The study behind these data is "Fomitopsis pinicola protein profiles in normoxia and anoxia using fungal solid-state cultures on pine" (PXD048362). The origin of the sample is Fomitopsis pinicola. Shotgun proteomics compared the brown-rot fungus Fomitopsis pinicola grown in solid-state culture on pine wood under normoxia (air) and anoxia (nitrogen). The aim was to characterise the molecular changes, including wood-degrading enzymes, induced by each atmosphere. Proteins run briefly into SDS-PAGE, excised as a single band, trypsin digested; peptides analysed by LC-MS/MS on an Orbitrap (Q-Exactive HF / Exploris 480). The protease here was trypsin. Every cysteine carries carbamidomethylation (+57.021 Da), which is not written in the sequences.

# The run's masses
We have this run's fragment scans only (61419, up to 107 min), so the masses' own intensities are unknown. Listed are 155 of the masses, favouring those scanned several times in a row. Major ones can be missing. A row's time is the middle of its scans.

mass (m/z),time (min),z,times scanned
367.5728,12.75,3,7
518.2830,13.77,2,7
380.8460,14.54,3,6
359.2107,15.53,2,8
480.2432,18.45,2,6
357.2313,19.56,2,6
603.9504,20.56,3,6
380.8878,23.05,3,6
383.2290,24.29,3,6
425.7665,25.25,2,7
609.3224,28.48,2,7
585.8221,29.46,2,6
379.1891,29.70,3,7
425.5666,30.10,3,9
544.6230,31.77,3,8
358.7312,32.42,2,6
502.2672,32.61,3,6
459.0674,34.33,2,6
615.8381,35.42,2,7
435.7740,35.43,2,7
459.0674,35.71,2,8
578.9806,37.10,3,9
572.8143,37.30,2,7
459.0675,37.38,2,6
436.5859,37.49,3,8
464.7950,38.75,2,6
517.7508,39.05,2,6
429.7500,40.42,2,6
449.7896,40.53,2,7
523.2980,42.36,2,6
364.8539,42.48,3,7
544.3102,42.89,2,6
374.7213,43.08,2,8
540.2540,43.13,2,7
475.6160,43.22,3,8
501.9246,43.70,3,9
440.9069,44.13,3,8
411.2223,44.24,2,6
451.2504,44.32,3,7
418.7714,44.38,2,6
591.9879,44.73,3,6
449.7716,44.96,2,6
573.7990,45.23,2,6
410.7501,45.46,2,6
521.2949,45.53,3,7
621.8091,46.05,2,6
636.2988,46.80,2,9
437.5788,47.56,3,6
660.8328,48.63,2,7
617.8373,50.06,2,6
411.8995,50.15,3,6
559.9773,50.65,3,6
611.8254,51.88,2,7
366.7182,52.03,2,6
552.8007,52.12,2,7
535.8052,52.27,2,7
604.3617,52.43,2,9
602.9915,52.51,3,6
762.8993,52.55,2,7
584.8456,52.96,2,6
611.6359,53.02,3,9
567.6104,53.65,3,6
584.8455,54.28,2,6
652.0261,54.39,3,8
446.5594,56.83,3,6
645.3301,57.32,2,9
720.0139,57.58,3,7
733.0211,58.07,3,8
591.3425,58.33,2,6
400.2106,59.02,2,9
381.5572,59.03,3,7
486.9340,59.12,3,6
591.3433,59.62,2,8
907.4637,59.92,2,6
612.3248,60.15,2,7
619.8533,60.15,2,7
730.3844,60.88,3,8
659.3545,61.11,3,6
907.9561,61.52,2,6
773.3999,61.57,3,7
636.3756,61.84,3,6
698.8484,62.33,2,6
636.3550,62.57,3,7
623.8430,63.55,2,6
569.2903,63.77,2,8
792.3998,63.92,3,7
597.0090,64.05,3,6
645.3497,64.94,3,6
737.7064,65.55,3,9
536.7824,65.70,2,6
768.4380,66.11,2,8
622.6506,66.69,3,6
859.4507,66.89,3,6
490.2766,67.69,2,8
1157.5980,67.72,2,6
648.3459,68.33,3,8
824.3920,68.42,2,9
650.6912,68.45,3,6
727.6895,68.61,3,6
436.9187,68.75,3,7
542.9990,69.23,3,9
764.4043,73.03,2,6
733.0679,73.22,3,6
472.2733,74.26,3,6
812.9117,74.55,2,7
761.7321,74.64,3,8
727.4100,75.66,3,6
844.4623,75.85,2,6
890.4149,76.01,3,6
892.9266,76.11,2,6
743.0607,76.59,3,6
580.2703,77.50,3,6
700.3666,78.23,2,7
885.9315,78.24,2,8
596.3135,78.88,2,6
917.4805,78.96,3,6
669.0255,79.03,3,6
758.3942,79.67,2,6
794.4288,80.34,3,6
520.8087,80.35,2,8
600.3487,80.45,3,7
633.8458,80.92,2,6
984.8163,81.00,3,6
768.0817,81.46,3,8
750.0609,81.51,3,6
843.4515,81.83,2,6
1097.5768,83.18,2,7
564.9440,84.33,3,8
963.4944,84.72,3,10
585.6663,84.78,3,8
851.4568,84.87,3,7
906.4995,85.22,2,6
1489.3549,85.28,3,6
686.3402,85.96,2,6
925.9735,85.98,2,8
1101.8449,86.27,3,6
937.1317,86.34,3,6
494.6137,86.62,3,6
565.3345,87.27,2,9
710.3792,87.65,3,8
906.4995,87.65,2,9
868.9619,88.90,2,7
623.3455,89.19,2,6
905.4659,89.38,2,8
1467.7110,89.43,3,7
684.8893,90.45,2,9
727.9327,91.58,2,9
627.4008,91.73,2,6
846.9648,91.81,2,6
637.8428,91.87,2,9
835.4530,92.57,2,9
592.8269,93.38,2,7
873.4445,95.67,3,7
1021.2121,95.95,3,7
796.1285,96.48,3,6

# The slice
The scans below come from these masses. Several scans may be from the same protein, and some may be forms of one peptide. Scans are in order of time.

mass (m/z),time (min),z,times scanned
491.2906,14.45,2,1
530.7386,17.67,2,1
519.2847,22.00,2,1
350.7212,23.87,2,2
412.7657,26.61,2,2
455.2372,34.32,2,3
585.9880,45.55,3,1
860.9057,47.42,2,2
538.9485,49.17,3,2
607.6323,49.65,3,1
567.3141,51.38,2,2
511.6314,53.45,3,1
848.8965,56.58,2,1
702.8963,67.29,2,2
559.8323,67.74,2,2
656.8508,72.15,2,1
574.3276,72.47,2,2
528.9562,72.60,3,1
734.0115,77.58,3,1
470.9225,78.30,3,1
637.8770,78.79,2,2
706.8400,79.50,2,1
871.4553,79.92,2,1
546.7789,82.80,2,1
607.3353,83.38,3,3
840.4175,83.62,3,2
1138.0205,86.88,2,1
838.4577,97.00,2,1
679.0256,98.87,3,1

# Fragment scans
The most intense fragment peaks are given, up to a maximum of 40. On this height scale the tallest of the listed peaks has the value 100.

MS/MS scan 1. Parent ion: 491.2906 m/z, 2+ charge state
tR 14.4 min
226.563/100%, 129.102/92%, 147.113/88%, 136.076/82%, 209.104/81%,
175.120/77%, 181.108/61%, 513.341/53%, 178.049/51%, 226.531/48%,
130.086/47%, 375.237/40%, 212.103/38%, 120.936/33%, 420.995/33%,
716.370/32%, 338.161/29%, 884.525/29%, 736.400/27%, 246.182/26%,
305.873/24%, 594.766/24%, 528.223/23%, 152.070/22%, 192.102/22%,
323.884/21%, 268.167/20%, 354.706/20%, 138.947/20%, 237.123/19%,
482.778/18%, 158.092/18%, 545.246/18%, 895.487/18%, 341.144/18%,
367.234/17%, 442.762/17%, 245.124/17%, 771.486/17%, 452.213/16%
Peak labels:
  129.102 y1-18
  147.113 y1
  513.341 y5
  130.086 y1-17
  212.103 b2
  884.525 y8
  736.400 b7
  246.182 y2
  268.167 internal PAV
  482.778 precursor-17^2+
  341.144 b3
  367.234 internal PAVV
  442.762 y8^2+
  452.213 b4-17
Best hit: PNEKPAVVK (0.99)

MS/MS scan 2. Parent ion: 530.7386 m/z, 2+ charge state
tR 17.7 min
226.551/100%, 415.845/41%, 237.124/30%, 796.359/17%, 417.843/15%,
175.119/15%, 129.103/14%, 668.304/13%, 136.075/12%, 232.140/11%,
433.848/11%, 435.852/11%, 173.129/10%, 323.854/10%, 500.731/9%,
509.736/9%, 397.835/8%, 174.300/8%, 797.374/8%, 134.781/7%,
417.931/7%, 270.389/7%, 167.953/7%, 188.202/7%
Peak labels:
  237.124 a2
  796.359 y7
  175.119 y1
  668.304 y6
  136.075 Imm-Y
  232.140 y2
Best hit: TYQYSADGR (0.99)

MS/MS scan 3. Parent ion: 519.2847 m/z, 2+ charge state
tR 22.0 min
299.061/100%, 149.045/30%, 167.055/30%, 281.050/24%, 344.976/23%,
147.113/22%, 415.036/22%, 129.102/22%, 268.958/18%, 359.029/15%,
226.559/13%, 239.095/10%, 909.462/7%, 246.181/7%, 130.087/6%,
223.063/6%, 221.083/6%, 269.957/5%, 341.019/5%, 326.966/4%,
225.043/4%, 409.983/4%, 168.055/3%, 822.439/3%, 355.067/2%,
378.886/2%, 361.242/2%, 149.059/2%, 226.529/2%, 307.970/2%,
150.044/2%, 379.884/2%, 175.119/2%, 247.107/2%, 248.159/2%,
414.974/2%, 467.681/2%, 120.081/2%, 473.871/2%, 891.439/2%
Peak labels:
  147.113 y1
  129.102 y1-18
  909.462 y9
  130.087 y1-17
  361.242 y3
  248.159 y2
  120.081 Imm-F
Best hit: KSAAGFDLTK (0.90)

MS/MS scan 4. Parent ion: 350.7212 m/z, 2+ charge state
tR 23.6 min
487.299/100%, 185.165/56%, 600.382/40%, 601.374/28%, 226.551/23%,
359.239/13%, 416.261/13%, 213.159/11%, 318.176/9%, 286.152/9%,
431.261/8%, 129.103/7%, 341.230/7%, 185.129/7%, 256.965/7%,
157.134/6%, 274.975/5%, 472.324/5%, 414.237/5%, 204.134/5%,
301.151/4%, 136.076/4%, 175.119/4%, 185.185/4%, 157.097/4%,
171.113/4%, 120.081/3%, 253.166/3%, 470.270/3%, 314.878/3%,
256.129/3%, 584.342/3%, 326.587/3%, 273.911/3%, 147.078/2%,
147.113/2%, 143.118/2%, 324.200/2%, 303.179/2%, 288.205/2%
Peak labels:
  318.176 y3
  431.261 y4
  129.103 a2
  414.237 y4-17
  204.134 y2
  301.151 y3-17
  157.097 b2
  584.342 y6-17
  147.113 y1
Best hit: VGILNGK (0.99)

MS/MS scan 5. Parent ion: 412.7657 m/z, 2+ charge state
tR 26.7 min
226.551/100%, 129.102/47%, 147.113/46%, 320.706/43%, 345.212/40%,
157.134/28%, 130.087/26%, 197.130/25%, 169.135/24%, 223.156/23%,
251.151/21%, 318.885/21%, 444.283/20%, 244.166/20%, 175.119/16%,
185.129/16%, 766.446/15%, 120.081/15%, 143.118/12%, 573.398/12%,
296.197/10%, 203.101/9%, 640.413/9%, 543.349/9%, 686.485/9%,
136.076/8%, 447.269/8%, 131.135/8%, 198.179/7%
Peak labels:
  129.102 y1-18
  147.113 y1
  320.706 y6^2+
  345.212 y3
  157.134 a2
  130.087 y1-17
  444.283 y4
  185.129 b2
  296.197 internal PVV
  640.413 y6
  543.349 y5
Best hit: LAPVVPTK (0.99)

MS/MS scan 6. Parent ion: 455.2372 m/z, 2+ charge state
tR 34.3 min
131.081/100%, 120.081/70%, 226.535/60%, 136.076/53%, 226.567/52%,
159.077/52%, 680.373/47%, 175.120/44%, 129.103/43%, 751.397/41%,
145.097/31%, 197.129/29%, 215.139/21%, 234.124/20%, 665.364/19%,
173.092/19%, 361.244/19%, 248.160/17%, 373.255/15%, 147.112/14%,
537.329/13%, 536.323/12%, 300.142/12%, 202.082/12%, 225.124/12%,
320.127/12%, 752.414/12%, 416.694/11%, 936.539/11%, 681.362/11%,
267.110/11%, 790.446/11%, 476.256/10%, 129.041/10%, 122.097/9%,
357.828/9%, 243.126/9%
Compared with scan 3, this peptide measures about 128.10 Da lighter. Shared peaks include scan 3's y1, y2 and y3.
Peak labels:
  131.081 a2
  120.081 Imm-F
  159.077 b2
  129.103 y1-18
  751.397 y7
  361.244 y3
  248.160 y2
  147.112 y1
Best hit: SAAGFDLTK (0.99)

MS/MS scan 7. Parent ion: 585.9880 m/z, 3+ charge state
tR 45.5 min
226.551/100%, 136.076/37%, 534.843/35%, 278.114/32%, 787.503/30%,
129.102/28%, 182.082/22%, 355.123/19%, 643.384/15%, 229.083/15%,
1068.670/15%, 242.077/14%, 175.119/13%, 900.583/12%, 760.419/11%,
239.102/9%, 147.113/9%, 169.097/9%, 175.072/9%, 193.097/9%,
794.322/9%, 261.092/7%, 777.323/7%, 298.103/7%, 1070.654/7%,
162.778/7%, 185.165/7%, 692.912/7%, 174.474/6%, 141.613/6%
Peak labels:
  534.843 y10^2+
  787.503 y7
  129.102 y1-18
  355.123 b4-18
  229.083 b2
  1068.670 y10
  900.583 y8
  147.113 y1
  298.103 b3-18
Best hit: [Acetyl]-ADSGVTDPALAAELKKK (0.90)

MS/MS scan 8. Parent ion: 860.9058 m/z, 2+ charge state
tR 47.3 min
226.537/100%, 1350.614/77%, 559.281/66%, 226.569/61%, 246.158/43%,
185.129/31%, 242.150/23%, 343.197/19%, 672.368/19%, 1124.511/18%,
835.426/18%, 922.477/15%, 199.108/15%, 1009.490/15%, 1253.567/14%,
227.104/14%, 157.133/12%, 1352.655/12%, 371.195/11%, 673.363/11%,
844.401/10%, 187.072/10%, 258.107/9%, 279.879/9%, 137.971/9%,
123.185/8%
Peak labels:
  1350.614 y12
  559.281 y5
  246.158 y2
  185.129 b2
  242.150 b3
  343.197 a4
  672.368 y6
  1124.511 y10
  835.426 y7
  922.477 y8
  199.108 internal PT
  1009.490 y9
  1253.567 y11
  227.104 internal EP
  157.133 a2
  371.195 b4
  187.072 internal GE
  258.107 internal AGE
Best hit: IAGEPEDSSYIPTDAR (0.99)

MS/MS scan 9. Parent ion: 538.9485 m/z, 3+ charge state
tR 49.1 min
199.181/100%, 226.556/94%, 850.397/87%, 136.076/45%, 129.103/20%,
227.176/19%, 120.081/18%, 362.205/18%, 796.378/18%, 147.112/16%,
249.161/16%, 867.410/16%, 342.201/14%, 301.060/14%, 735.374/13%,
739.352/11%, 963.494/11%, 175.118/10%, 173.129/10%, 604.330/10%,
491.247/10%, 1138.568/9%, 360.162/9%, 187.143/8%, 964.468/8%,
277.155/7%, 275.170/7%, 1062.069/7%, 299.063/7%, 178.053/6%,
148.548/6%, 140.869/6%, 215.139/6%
Peak labels:
  850.397 y8-17
  136.076 Imm-Y
  129.103 y1-18
  796.378 y7
  147.112 y1
  249.161 a2
  867.410 y8
  739.352 y6
  1138.568 y11
  277.155 b2
Best hit: IYSLTGLAGPPTCHK (0.90)
Probably co-isolated: LIDMLESQK/2 at m/z 538.79, with b2 227.176, y2 275.170, b3 342.201, y3 362.205, y4 491.247, y5 604.330, y6 735.374

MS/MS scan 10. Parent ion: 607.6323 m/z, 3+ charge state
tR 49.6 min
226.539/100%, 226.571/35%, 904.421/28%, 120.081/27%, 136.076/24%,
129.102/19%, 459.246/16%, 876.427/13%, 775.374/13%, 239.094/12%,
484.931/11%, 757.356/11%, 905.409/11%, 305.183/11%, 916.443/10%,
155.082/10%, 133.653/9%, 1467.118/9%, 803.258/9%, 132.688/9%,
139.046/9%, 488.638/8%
Peak labels:
  904.421 b8
  120.081 Imm-F
  129.102 y1-18
  459.246 y9^2+
  876.427 a8
  775.374 b7
  757.356 b7-18
  305.183 y3
Best hit: FGVREEGEPGDLVMTGK (0.60) / anything else (0.40)

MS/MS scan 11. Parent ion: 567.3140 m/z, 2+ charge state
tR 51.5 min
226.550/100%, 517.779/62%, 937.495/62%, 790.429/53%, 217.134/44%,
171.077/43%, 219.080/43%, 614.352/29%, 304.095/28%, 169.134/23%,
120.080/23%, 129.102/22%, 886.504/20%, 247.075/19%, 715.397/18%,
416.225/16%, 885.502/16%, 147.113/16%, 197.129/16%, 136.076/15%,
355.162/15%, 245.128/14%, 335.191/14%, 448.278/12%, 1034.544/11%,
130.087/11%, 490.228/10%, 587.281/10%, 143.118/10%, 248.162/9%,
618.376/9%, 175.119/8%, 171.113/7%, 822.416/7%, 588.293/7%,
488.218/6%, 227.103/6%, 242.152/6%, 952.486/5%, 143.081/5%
Peak labels:
  517.779 y10^2+
  937.495 y9
  790.429 y8
  217.134 internal PF-28
  169.134 a2
  120.080 Imm-F
  129.102 y1-18
  715.397 y7-18
  147.113 y1
  197.129 b2
  245.128 internal PF
  335.191 y3
  448.278 y4
  1034.544 y10
  130.087 y1-17
  587.281 b6
  143.118 internal AV-28
  248.162 y2
  618.376 y6
  171.113 internal AV
Best hit: VPFGDAVISTK (0.99)

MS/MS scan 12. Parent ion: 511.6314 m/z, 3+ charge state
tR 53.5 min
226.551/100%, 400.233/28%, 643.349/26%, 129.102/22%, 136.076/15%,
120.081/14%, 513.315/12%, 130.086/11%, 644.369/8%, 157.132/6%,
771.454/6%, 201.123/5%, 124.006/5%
Peak labels:
  400.233 y4
  643.349 y7
  136.076 Imm-Y
  644.369 b13^2+
Best hit: KYALISTIGSVPGAR (0.60) / anything else (0.40)

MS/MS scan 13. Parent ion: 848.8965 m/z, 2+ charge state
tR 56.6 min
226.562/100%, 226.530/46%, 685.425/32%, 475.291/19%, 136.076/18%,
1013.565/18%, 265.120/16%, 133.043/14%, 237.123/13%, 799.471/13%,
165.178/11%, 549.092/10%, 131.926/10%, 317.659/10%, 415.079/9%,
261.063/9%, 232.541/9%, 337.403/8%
Peak labels:
  685.425 y7
  475.291 y5
  136.076 Imm-Y
  1013.565 y10
  133.043 Imm-C(cam)
  799.471 y8
Best hit: YDCSSADVNPIGAISK (0.90)

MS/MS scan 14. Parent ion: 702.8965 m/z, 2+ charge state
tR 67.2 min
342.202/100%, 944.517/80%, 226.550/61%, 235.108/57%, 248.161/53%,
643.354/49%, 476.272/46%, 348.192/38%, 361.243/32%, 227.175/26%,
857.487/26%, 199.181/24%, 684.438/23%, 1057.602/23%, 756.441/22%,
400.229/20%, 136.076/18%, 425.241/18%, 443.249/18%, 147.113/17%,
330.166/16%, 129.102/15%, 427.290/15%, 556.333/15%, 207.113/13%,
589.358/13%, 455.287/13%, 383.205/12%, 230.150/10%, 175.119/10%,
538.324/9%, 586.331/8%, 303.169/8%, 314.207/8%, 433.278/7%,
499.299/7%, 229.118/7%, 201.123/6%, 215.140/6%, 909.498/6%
Peak labels:
  944.517 y10
  235.108 b2
  643.354 y7
  348.192 b3
  857.487 y9
  1057.602 y11
  756.441 y8
  400.229 y4
  136.076 Imm-Y
  207.113 a2
  383.205 y4-17
  175.119 y1
  586.331 y6
  314.207 internal LIS
  499.299 y5
Best hit: YALISTIGSVPGAR (0.99)

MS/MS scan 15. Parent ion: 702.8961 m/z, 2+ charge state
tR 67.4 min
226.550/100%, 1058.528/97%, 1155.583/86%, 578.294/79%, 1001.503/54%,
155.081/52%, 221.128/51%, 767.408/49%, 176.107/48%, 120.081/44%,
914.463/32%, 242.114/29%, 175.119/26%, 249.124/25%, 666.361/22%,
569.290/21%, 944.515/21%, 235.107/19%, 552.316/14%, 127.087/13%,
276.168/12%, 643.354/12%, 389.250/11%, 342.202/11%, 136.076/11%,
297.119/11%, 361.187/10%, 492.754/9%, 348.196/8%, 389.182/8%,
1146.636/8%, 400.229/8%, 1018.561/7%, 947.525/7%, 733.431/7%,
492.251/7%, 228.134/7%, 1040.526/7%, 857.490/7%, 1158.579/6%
Same precursor as scan 14 and at about the same time. Shared peaks include that scan's b2, b3, y1, y4, y7, y9 and y10.
Peak labels:
  175.119 y1
  944.515 y10
  235.107 b2
  643.354 y7
  136.076 Imm-Y
  348.196 b3
  400.229 y4
  857.490 y9
Best hit: YALISTIGSVPGAR (0.90)

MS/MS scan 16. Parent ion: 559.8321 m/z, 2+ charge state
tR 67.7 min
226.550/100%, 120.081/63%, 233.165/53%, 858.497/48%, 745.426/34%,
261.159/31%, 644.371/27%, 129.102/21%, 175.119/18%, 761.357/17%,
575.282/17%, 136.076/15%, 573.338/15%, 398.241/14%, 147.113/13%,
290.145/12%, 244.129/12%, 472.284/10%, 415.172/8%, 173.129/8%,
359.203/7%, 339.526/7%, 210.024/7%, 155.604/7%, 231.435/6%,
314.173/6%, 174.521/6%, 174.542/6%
Peak labels:
  120.081 Imm-F
  233.165 a2
  858.497 y8
  745.426 y7
  261.159 b2
  644.371 y6
  175.119 y1
  573.338 y5
  472.284 y4
  359.203 y3
  314.173 y6-17^2+
Best hit: FLLTATLSPR (0.99)

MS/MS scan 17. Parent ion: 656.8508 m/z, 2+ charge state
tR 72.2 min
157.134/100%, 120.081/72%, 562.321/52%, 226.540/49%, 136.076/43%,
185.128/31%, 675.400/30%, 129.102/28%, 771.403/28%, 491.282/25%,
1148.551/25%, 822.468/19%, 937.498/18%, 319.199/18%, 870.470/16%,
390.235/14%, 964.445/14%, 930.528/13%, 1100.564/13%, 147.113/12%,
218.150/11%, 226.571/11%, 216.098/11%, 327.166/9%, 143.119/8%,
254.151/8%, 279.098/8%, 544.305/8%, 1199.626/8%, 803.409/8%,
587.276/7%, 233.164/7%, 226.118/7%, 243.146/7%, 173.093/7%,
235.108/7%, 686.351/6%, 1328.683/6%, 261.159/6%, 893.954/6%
Peak labels:
  157.134 a2
  185.128 b2
  129.102 y1-18
  147.113 y1
  803.409 y7
Best hit: AIDPLNIMNPSK (0.90)
Probably co-isolated: AINTNKEVYDFLATATAK/3 at m/z 657.35, with y2 218.150, y3 319.199, y4 390.235, y5 491.282, y6 562.321, y7 675.400, b7 771.403, y8 822.468, b8 870.470, y9 937.498, y10 1100.564, b10 1148.551, y11 1199.626

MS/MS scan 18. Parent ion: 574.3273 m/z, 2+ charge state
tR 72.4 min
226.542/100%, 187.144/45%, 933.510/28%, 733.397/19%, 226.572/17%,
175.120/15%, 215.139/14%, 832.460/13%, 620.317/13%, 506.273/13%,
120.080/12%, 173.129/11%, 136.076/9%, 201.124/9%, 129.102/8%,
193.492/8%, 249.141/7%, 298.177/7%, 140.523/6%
Peak labels:
  187.144 a2
  933.510 y8
  733.397 y6
  175.120 y1
  215.139 b2
  832.460 y7
  620.317 y5
  506.273 y4
  120.080 Imm-F
  173.129 internal TV-28
  201.124 internal TV
  298.177 b3-18
Best hit: TLTVLNPFSR (0.99)

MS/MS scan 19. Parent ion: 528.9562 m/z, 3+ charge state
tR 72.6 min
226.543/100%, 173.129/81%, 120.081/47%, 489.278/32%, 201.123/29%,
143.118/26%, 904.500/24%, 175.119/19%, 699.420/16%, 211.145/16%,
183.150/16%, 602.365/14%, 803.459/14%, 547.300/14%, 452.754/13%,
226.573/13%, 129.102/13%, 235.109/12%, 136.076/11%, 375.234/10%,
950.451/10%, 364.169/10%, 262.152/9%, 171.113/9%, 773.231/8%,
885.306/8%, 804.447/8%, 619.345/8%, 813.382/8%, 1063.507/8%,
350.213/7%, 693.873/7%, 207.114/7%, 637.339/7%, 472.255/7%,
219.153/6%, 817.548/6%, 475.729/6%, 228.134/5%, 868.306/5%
Peak labels:
  173.129 a2
  120.081 Imm-F
  201.123 b2
  904.500 y8
  175.119 y1
  803.459 y7
  547.300 y4
  452.754 y8^2+
  619.345 y11^2+
Best hit: SLFSFVTGAKPQFR (0.90)

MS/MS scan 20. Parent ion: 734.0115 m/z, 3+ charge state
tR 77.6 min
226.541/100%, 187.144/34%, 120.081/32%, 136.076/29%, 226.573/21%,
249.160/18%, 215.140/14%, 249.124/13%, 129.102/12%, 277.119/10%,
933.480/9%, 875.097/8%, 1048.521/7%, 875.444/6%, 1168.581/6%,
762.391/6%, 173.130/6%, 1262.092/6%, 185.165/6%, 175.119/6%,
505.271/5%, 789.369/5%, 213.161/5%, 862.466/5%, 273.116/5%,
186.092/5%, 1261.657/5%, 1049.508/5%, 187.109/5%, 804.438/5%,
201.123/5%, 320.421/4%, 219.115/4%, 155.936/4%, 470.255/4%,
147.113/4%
Peak labels:
  120.081 Imm-F
  249.124 a2
  129.102 y1-18
  277.119 b2
  933.480 y7
  505.271 y4
  789.369 y13^2+
  804.438 y6
  147.113 y1
Best hit: FEFAQTDEEAVELWDSRK (0.90)

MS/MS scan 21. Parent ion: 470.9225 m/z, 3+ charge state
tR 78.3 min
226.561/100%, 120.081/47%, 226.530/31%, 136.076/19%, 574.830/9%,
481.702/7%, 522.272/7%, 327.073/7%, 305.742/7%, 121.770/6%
Peak labels:
  120.081 Imm-F
  136.076 Imm-Y
  574.830 y9^2+
  522.272 y4
Best hit: FDLRPFLYPSR (0.60) / anything else (0.40)

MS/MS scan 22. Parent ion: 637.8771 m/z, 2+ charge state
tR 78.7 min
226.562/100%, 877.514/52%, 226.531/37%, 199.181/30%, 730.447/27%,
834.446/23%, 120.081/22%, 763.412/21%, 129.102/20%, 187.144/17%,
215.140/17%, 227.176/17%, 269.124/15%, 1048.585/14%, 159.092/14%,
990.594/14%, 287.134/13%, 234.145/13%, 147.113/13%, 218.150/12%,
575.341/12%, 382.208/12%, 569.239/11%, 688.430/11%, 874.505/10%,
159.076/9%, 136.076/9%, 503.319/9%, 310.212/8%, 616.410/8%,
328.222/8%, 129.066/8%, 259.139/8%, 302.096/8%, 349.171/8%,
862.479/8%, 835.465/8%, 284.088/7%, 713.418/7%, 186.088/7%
Peak labels:
  199.181 a2
  834.446 y9
  120.081 Imm-F
  763.412 y8
  129.102 y1-18
  227.176 b2
  1048.585 y11
  147.113 y1
  382.208 y8^2+
  310.212 b3-18
  328.222 b3
Best hit: LITLAGFGNLAGK (0.90)
Probably co-isolated: AGGTLFNLTALAK/2 at m/z 638.87, with b2 129.066, b3 186.088, y2 218.150, b4 287.134, y5 503.319, y7 730.447, y8 877.514, y9 990.594

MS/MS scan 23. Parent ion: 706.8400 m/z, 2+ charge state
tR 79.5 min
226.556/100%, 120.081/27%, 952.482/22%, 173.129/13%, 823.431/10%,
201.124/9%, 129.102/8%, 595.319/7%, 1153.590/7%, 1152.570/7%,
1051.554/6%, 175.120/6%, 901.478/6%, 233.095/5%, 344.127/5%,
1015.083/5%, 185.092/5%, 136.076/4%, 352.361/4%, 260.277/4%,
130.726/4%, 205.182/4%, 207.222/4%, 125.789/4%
Peak labels:
  120.081 Imm-F
  952.482 y8
  823.431 y7
  595.319 y5
  1152.570 y10
  1051.554 y9
  175.120 y1
  233.095 a2
  344.127 b3-18
Best hit: EMTVEDITTAFR (0.99)

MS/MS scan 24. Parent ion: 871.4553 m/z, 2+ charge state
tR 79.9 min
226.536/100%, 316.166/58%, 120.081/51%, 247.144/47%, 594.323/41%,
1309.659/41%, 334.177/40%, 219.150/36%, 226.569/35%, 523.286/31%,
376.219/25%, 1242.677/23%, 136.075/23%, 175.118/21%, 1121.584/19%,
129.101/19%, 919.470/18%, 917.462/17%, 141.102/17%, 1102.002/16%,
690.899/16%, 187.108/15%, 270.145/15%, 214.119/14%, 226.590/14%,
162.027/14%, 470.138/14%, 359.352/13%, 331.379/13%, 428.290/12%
Peak labels:
  316.166 b3-18
  120.081 Imm-F
  247.144 b2
  594.323 y5
  1309.659 y12
  334.177 b3
  219.150 a2
  523.286 y4
  376.219 y3
  1121.584 y10
  129.101 y1-18
  187.108 internal SV
Best hit: VFSVSTGEELVAFTQK (0.90)

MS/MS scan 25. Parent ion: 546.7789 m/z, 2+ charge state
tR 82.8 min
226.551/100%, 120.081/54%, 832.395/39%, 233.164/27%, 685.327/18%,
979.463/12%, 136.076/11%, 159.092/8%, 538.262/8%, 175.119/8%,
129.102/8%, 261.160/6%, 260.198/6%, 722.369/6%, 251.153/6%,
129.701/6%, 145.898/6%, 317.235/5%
Peak labels:
  120.081 Imm-F
  832.395 y6
  233.164 a2
  685.327 y5
  979.463 y7
  136.076 Imm-Y
  538.262 y4
  175.119 y1
  261.160 b2
Best hit: LFFFEYAR (0.99)

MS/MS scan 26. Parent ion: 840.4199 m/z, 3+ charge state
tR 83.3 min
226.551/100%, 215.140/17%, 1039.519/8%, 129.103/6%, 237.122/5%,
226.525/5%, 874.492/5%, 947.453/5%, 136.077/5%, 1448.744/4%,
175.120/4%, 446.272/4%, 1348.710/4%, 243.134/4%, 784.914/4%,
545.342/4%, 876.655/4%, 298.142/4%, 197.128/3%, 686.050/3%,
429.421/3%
Peak labels:
  215.140 a2
  874.492 y8
  136.077 Imm-Y
  1448.744 y13
  175.120 y1
  446.272 y4
  243.134 b2
  545.342 y5
Best hit: ELAEAIGSYHTDLNMDTLVTAVR (0.90)

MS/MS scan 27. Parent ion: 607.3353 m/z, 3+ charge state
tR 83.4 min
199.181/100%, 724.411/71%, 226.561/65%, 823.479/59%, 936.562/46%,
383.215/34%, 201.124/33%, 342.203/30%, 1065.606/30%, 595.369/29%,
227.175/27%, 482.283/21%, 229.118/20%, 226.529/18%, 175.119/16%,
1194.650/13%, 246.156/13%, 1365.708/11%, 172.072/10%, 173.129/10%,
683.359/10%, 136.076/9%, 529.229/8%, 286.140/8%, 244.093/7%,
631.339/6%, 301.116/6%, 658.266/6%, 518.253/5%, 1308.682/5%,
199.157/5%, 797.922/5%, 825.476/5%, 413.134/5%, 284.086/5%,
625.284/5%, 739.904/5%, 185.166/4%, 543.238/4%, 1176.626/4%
Peak labels:
  199.181 a2
  724.411 y6
  823.479 y7
  936.562 y8
  383.215 y3
  201.124 internal LD-28
  342.203 b3
  1065.606 y9
  595.369 y5
  227.175 b2
  482.283 y4
  229.118 internal LD
  175.119 y1
  1194.650 y10
  246.156 y2
  1365.708 y12
  172.072 internal GN
  683.359 y12^2+
  286.140 internal DLG
  244.093 internal NE
  301.116 internal GNE
  1308.682 y11
  739.904 y13^2+
Best hit: LLDLGNEELVELVHAR (0.99)

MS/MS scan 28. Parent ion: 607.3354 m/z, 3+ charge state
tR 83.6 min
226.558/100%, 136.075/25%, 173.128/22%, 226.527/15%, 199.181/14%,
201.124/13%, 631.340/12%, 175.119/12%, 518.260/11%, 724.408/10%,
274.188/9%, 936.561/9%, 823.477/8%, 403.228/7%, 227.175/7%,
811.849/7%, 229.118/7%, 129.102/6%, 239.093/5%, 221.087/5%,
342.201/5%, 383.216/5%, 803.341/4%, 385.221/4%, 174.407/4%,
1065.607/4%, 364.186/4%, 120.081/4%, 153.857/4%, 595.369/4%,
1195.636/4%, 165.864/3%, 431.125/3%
The same precursor as scan 27 and at about the same time. The peaks in common include that scan's b3, y1, y3, y5, y6, y7, y8 and y9.
Peak labels:
  199.181 a2
  175.119 y1
  724.408 y6
  936.561 y8
  823.477 y7
  227.175 b2
  342.201 b3
  383.216 y3
  1065.607 y9
  595.369 y5
Best hit: LLDLGNEELVELVHAR (0.99)

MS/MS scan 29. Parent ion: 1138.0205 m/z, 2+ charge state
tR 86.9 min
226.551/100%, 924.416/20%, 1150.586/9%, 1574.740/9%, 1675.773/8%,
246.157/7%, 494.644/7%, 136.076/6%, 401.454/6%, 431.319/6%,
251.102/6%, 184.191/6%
Peak labels:
  924.416 y9
  1150.586 y11
  1574.740 y15
  246.157 y2
  136.076 Imm-Y
  251.102 b2
Best hit: SYYGETGGFYLLSAAGNYDAR (0.90)

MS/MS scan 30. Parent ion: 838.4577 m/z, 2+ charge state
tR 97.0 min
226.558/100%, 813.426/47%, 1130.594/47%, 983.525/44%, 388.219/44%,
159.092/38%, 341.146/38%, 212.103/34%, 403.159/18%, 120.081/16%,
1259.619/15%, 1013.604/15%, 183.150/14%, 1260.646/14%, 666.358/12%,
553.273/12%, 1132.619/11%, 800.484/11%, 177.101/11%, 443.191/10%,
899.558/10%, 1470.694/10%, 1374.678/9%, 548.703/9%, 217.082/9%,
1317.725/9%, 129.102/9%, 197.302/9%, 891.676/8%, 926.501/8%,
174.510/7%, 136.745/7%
Peak labels:
  388.219 y4
  159.092 Imm-W
  403.159 b3
  120.081 Imm-F
  1013.604 y10
  800.484 y8
  899.558 y9
  217.082 b2
  129.102 y1-18
Best hit: SEWFLNVTVVLPSGK (0.90)
Probably co-isolated: GFPNEFGIFLNYTR/2 at m/z 837.92, with y4 553.273, y5 666.358, y6 813.426, y8 983.525, y9 1130.594

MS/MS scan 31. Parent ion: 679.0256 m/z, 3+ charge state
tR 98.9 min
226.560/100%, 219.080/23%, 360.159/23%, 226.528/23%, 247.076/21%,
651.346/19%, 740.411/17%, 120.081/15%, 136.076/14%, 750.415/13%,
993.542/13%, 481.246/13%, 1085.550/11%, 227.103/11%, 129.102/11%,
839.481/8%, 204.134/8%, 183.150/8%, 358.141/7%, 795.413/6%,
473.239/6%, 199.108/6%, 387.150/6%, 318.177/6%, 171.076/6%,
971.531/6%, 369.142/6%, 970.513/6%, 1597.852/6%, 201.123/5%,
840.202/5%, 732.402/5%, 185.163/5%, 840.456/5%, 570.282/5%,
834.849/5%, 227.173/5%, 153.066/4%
Peak labels:
  219.080 a2
  360.159 b3
  247.076 b2
  651.346 y6
  136.076 Imm-Y
  750.415 y7
  993.542 y10
  481.246 y4
  129.102 y1-18
  204.134 y2
  358.141 internal PEM
  473.239 b4
  318.177 y3
Best hit: DMIIVPEMIGSVVGIYNGK (0.99)

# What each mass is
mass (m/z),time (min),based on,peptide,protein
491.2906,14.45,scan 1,PNEKPAVVK,40S ribosomal protein S15 (S8FR15)
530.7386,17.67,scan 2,TYQYSADGR,Eukaryotic translation initiation factor 2A (S8E0Q7)
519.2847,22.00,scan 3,KSAAGFDLTK,D-lactate dehydrogenase (cytochrome) (S8ESF5)
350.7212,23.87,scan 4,VGILNGK,Translocation protein SEC62 (S8F0F5)
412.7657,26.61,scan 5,LAPVVPTK,D-lactate dehydrogenase (cytochrome) (S8ESF5)
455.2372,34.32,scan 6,SAAGFDLTK,D-lactate dehydrogenase (cytochrome) (S8ESF5)
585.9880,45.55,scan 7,[Acetyl]-ADSGVTDPALAAELKKK,40S ribosomal protein S15 (S8FR15)
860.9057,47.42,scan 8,IAGEPEDSSYIPTDAR,Glutamine-dependent NAD(+) synthetase (S8FI56)
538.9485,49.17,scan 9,IYSLTGLAGPPTCHK,Eukaryotic translation initiation factor 2A (S8E0Q7)
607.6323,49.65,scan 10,FGVREEGEPGDLVMTGK (uncertain),"Glutamine-dependent NAD(+) synthetase (S8FI56), if the peptide is right"
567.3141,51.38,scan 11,VPFGDAVISTK,Glutamine-dependent NAD(+) synthetase (S8FI56)
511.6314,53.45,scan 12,KYALISTIGSVPGAR (uncertain),"D-lactate dehydrogenase (cytochrome) (S8ESF5), if the peptide is right"
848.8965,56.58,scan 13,YDCSSADVNPIGAISK,Glutamine-dependent NAD(+) synthetase (S8FI56)
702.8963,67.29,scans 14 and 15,YALISTIGSVPGAR,D-lactate dehydrogenase (cytochrome) (S8ESF5)
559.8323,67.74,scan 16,FLLTATLSPR,Eukaryotic translation initiation factor 2A (S8E0Q7)
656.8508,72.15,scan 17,AIDPLNIMNPSK,D-lactate dehydrogenase (cytochrome) (S8ESF5)
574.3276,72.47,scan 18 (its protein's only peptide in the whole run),TLTVLNPFSR,Protein YIP (S8EIP0) (rests on one peptide)
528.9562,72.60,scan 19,SLFSFVTGAKPQFR,Glutamine-dependent NAD(+) synthetase (S8FI56)
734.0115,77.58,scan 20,FEFAQTDEEAVELWDSRK,D-lactate dehydrogenase (cytochrome) (S8ESF5)
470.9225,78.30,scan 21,FDLRPFLYPSR (uncertain),"Glutamine-dependent NAD(+) synthetase (S8FI56), if the peptide is right"
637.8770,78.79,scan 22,LITLAGFGNLAGK,Eukaryotic translation initiation factor 2A (S8E0Q7)
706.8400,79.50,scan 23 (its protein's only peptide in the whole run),EMTVEDITTAFR,2-isopropylmalate synthase (A0A165S028) (rests on one peptide)
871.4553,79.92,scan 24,VFSVSTGEELVAFTQK,Eukaryotic translation initiation factor 2A (S8E0Q7)
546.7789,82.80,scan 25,LFFFEYAR,Glutamine-dependent NAD(+) synthetase (S8FI56)
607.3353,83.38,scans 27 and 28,LLDLGNEELVELVHAR,40S ribosomal protein S15 (S8FR15)
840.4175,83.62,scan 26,ELAEAIGSYHTDLNMDTLVTAVR,Glutamine-dependent NAD(+) synthetase (S8FI56)
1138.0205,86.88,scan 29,SYYGETGGFYLLSAAGNYDAR,Eukaryotic translation initiation factor 2A (S8E0Q7)
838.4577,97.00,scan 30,SEWFLNVTVVLPSGK,D-lactate dehydrogenase (cytochrome) (S8ESF5)
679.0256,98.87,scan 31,DMIIVPEMIGSVVGIYNGK,40S ribosomal protein S15 (S8FR15)

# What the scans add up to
- Scans 1, 7, 27, 28 and 31: 4 peptides of 40S ribosomal protein S15 (FOMPIDRAFT_1023641, S8FR15, Fomitopsis schrenkii). These scans cover residues 2-18, 34-49, 78-86 and 91-109 of its 154 residues.
- Scans 2, 9, 16, 22, 24 and 29: 6 peptides of Eukaryotic translation initiation factor 2A (FOMPIDRAFT_1024669, S8E0Q7, Fomitopsis schrenkii). These scans cover residues 41-49, 110-125, 199-213, 246-266, 327-339 and 370-379 of its 632 residues.
- Scans 3, 5, 6, 14, 15, 17, 20 and 30: 7 peptides of D-lactate dehydrogenase (cytochrome) (FOMPIDRAFT_134292, S8ESF5, Fomitopsis schrenkii). These scans cover residues 228-242, 252-261, 280-287, 375-406 and 513-524 of its 537 residues. Scan 12 may belong here too.
- Scans 8, 11, 13, 19, 25 and 26: 6 peptides of Glutamine-dependent NAD(+) synthetase (FOMPIDRAFT_159416, S8FI56, Fomitopsis schrenkii). These scans cover residues 156-166, 402-417, 444-480, 540-555 and 648-655 of its 719 residues. Scans 10 and 21 may belong here too.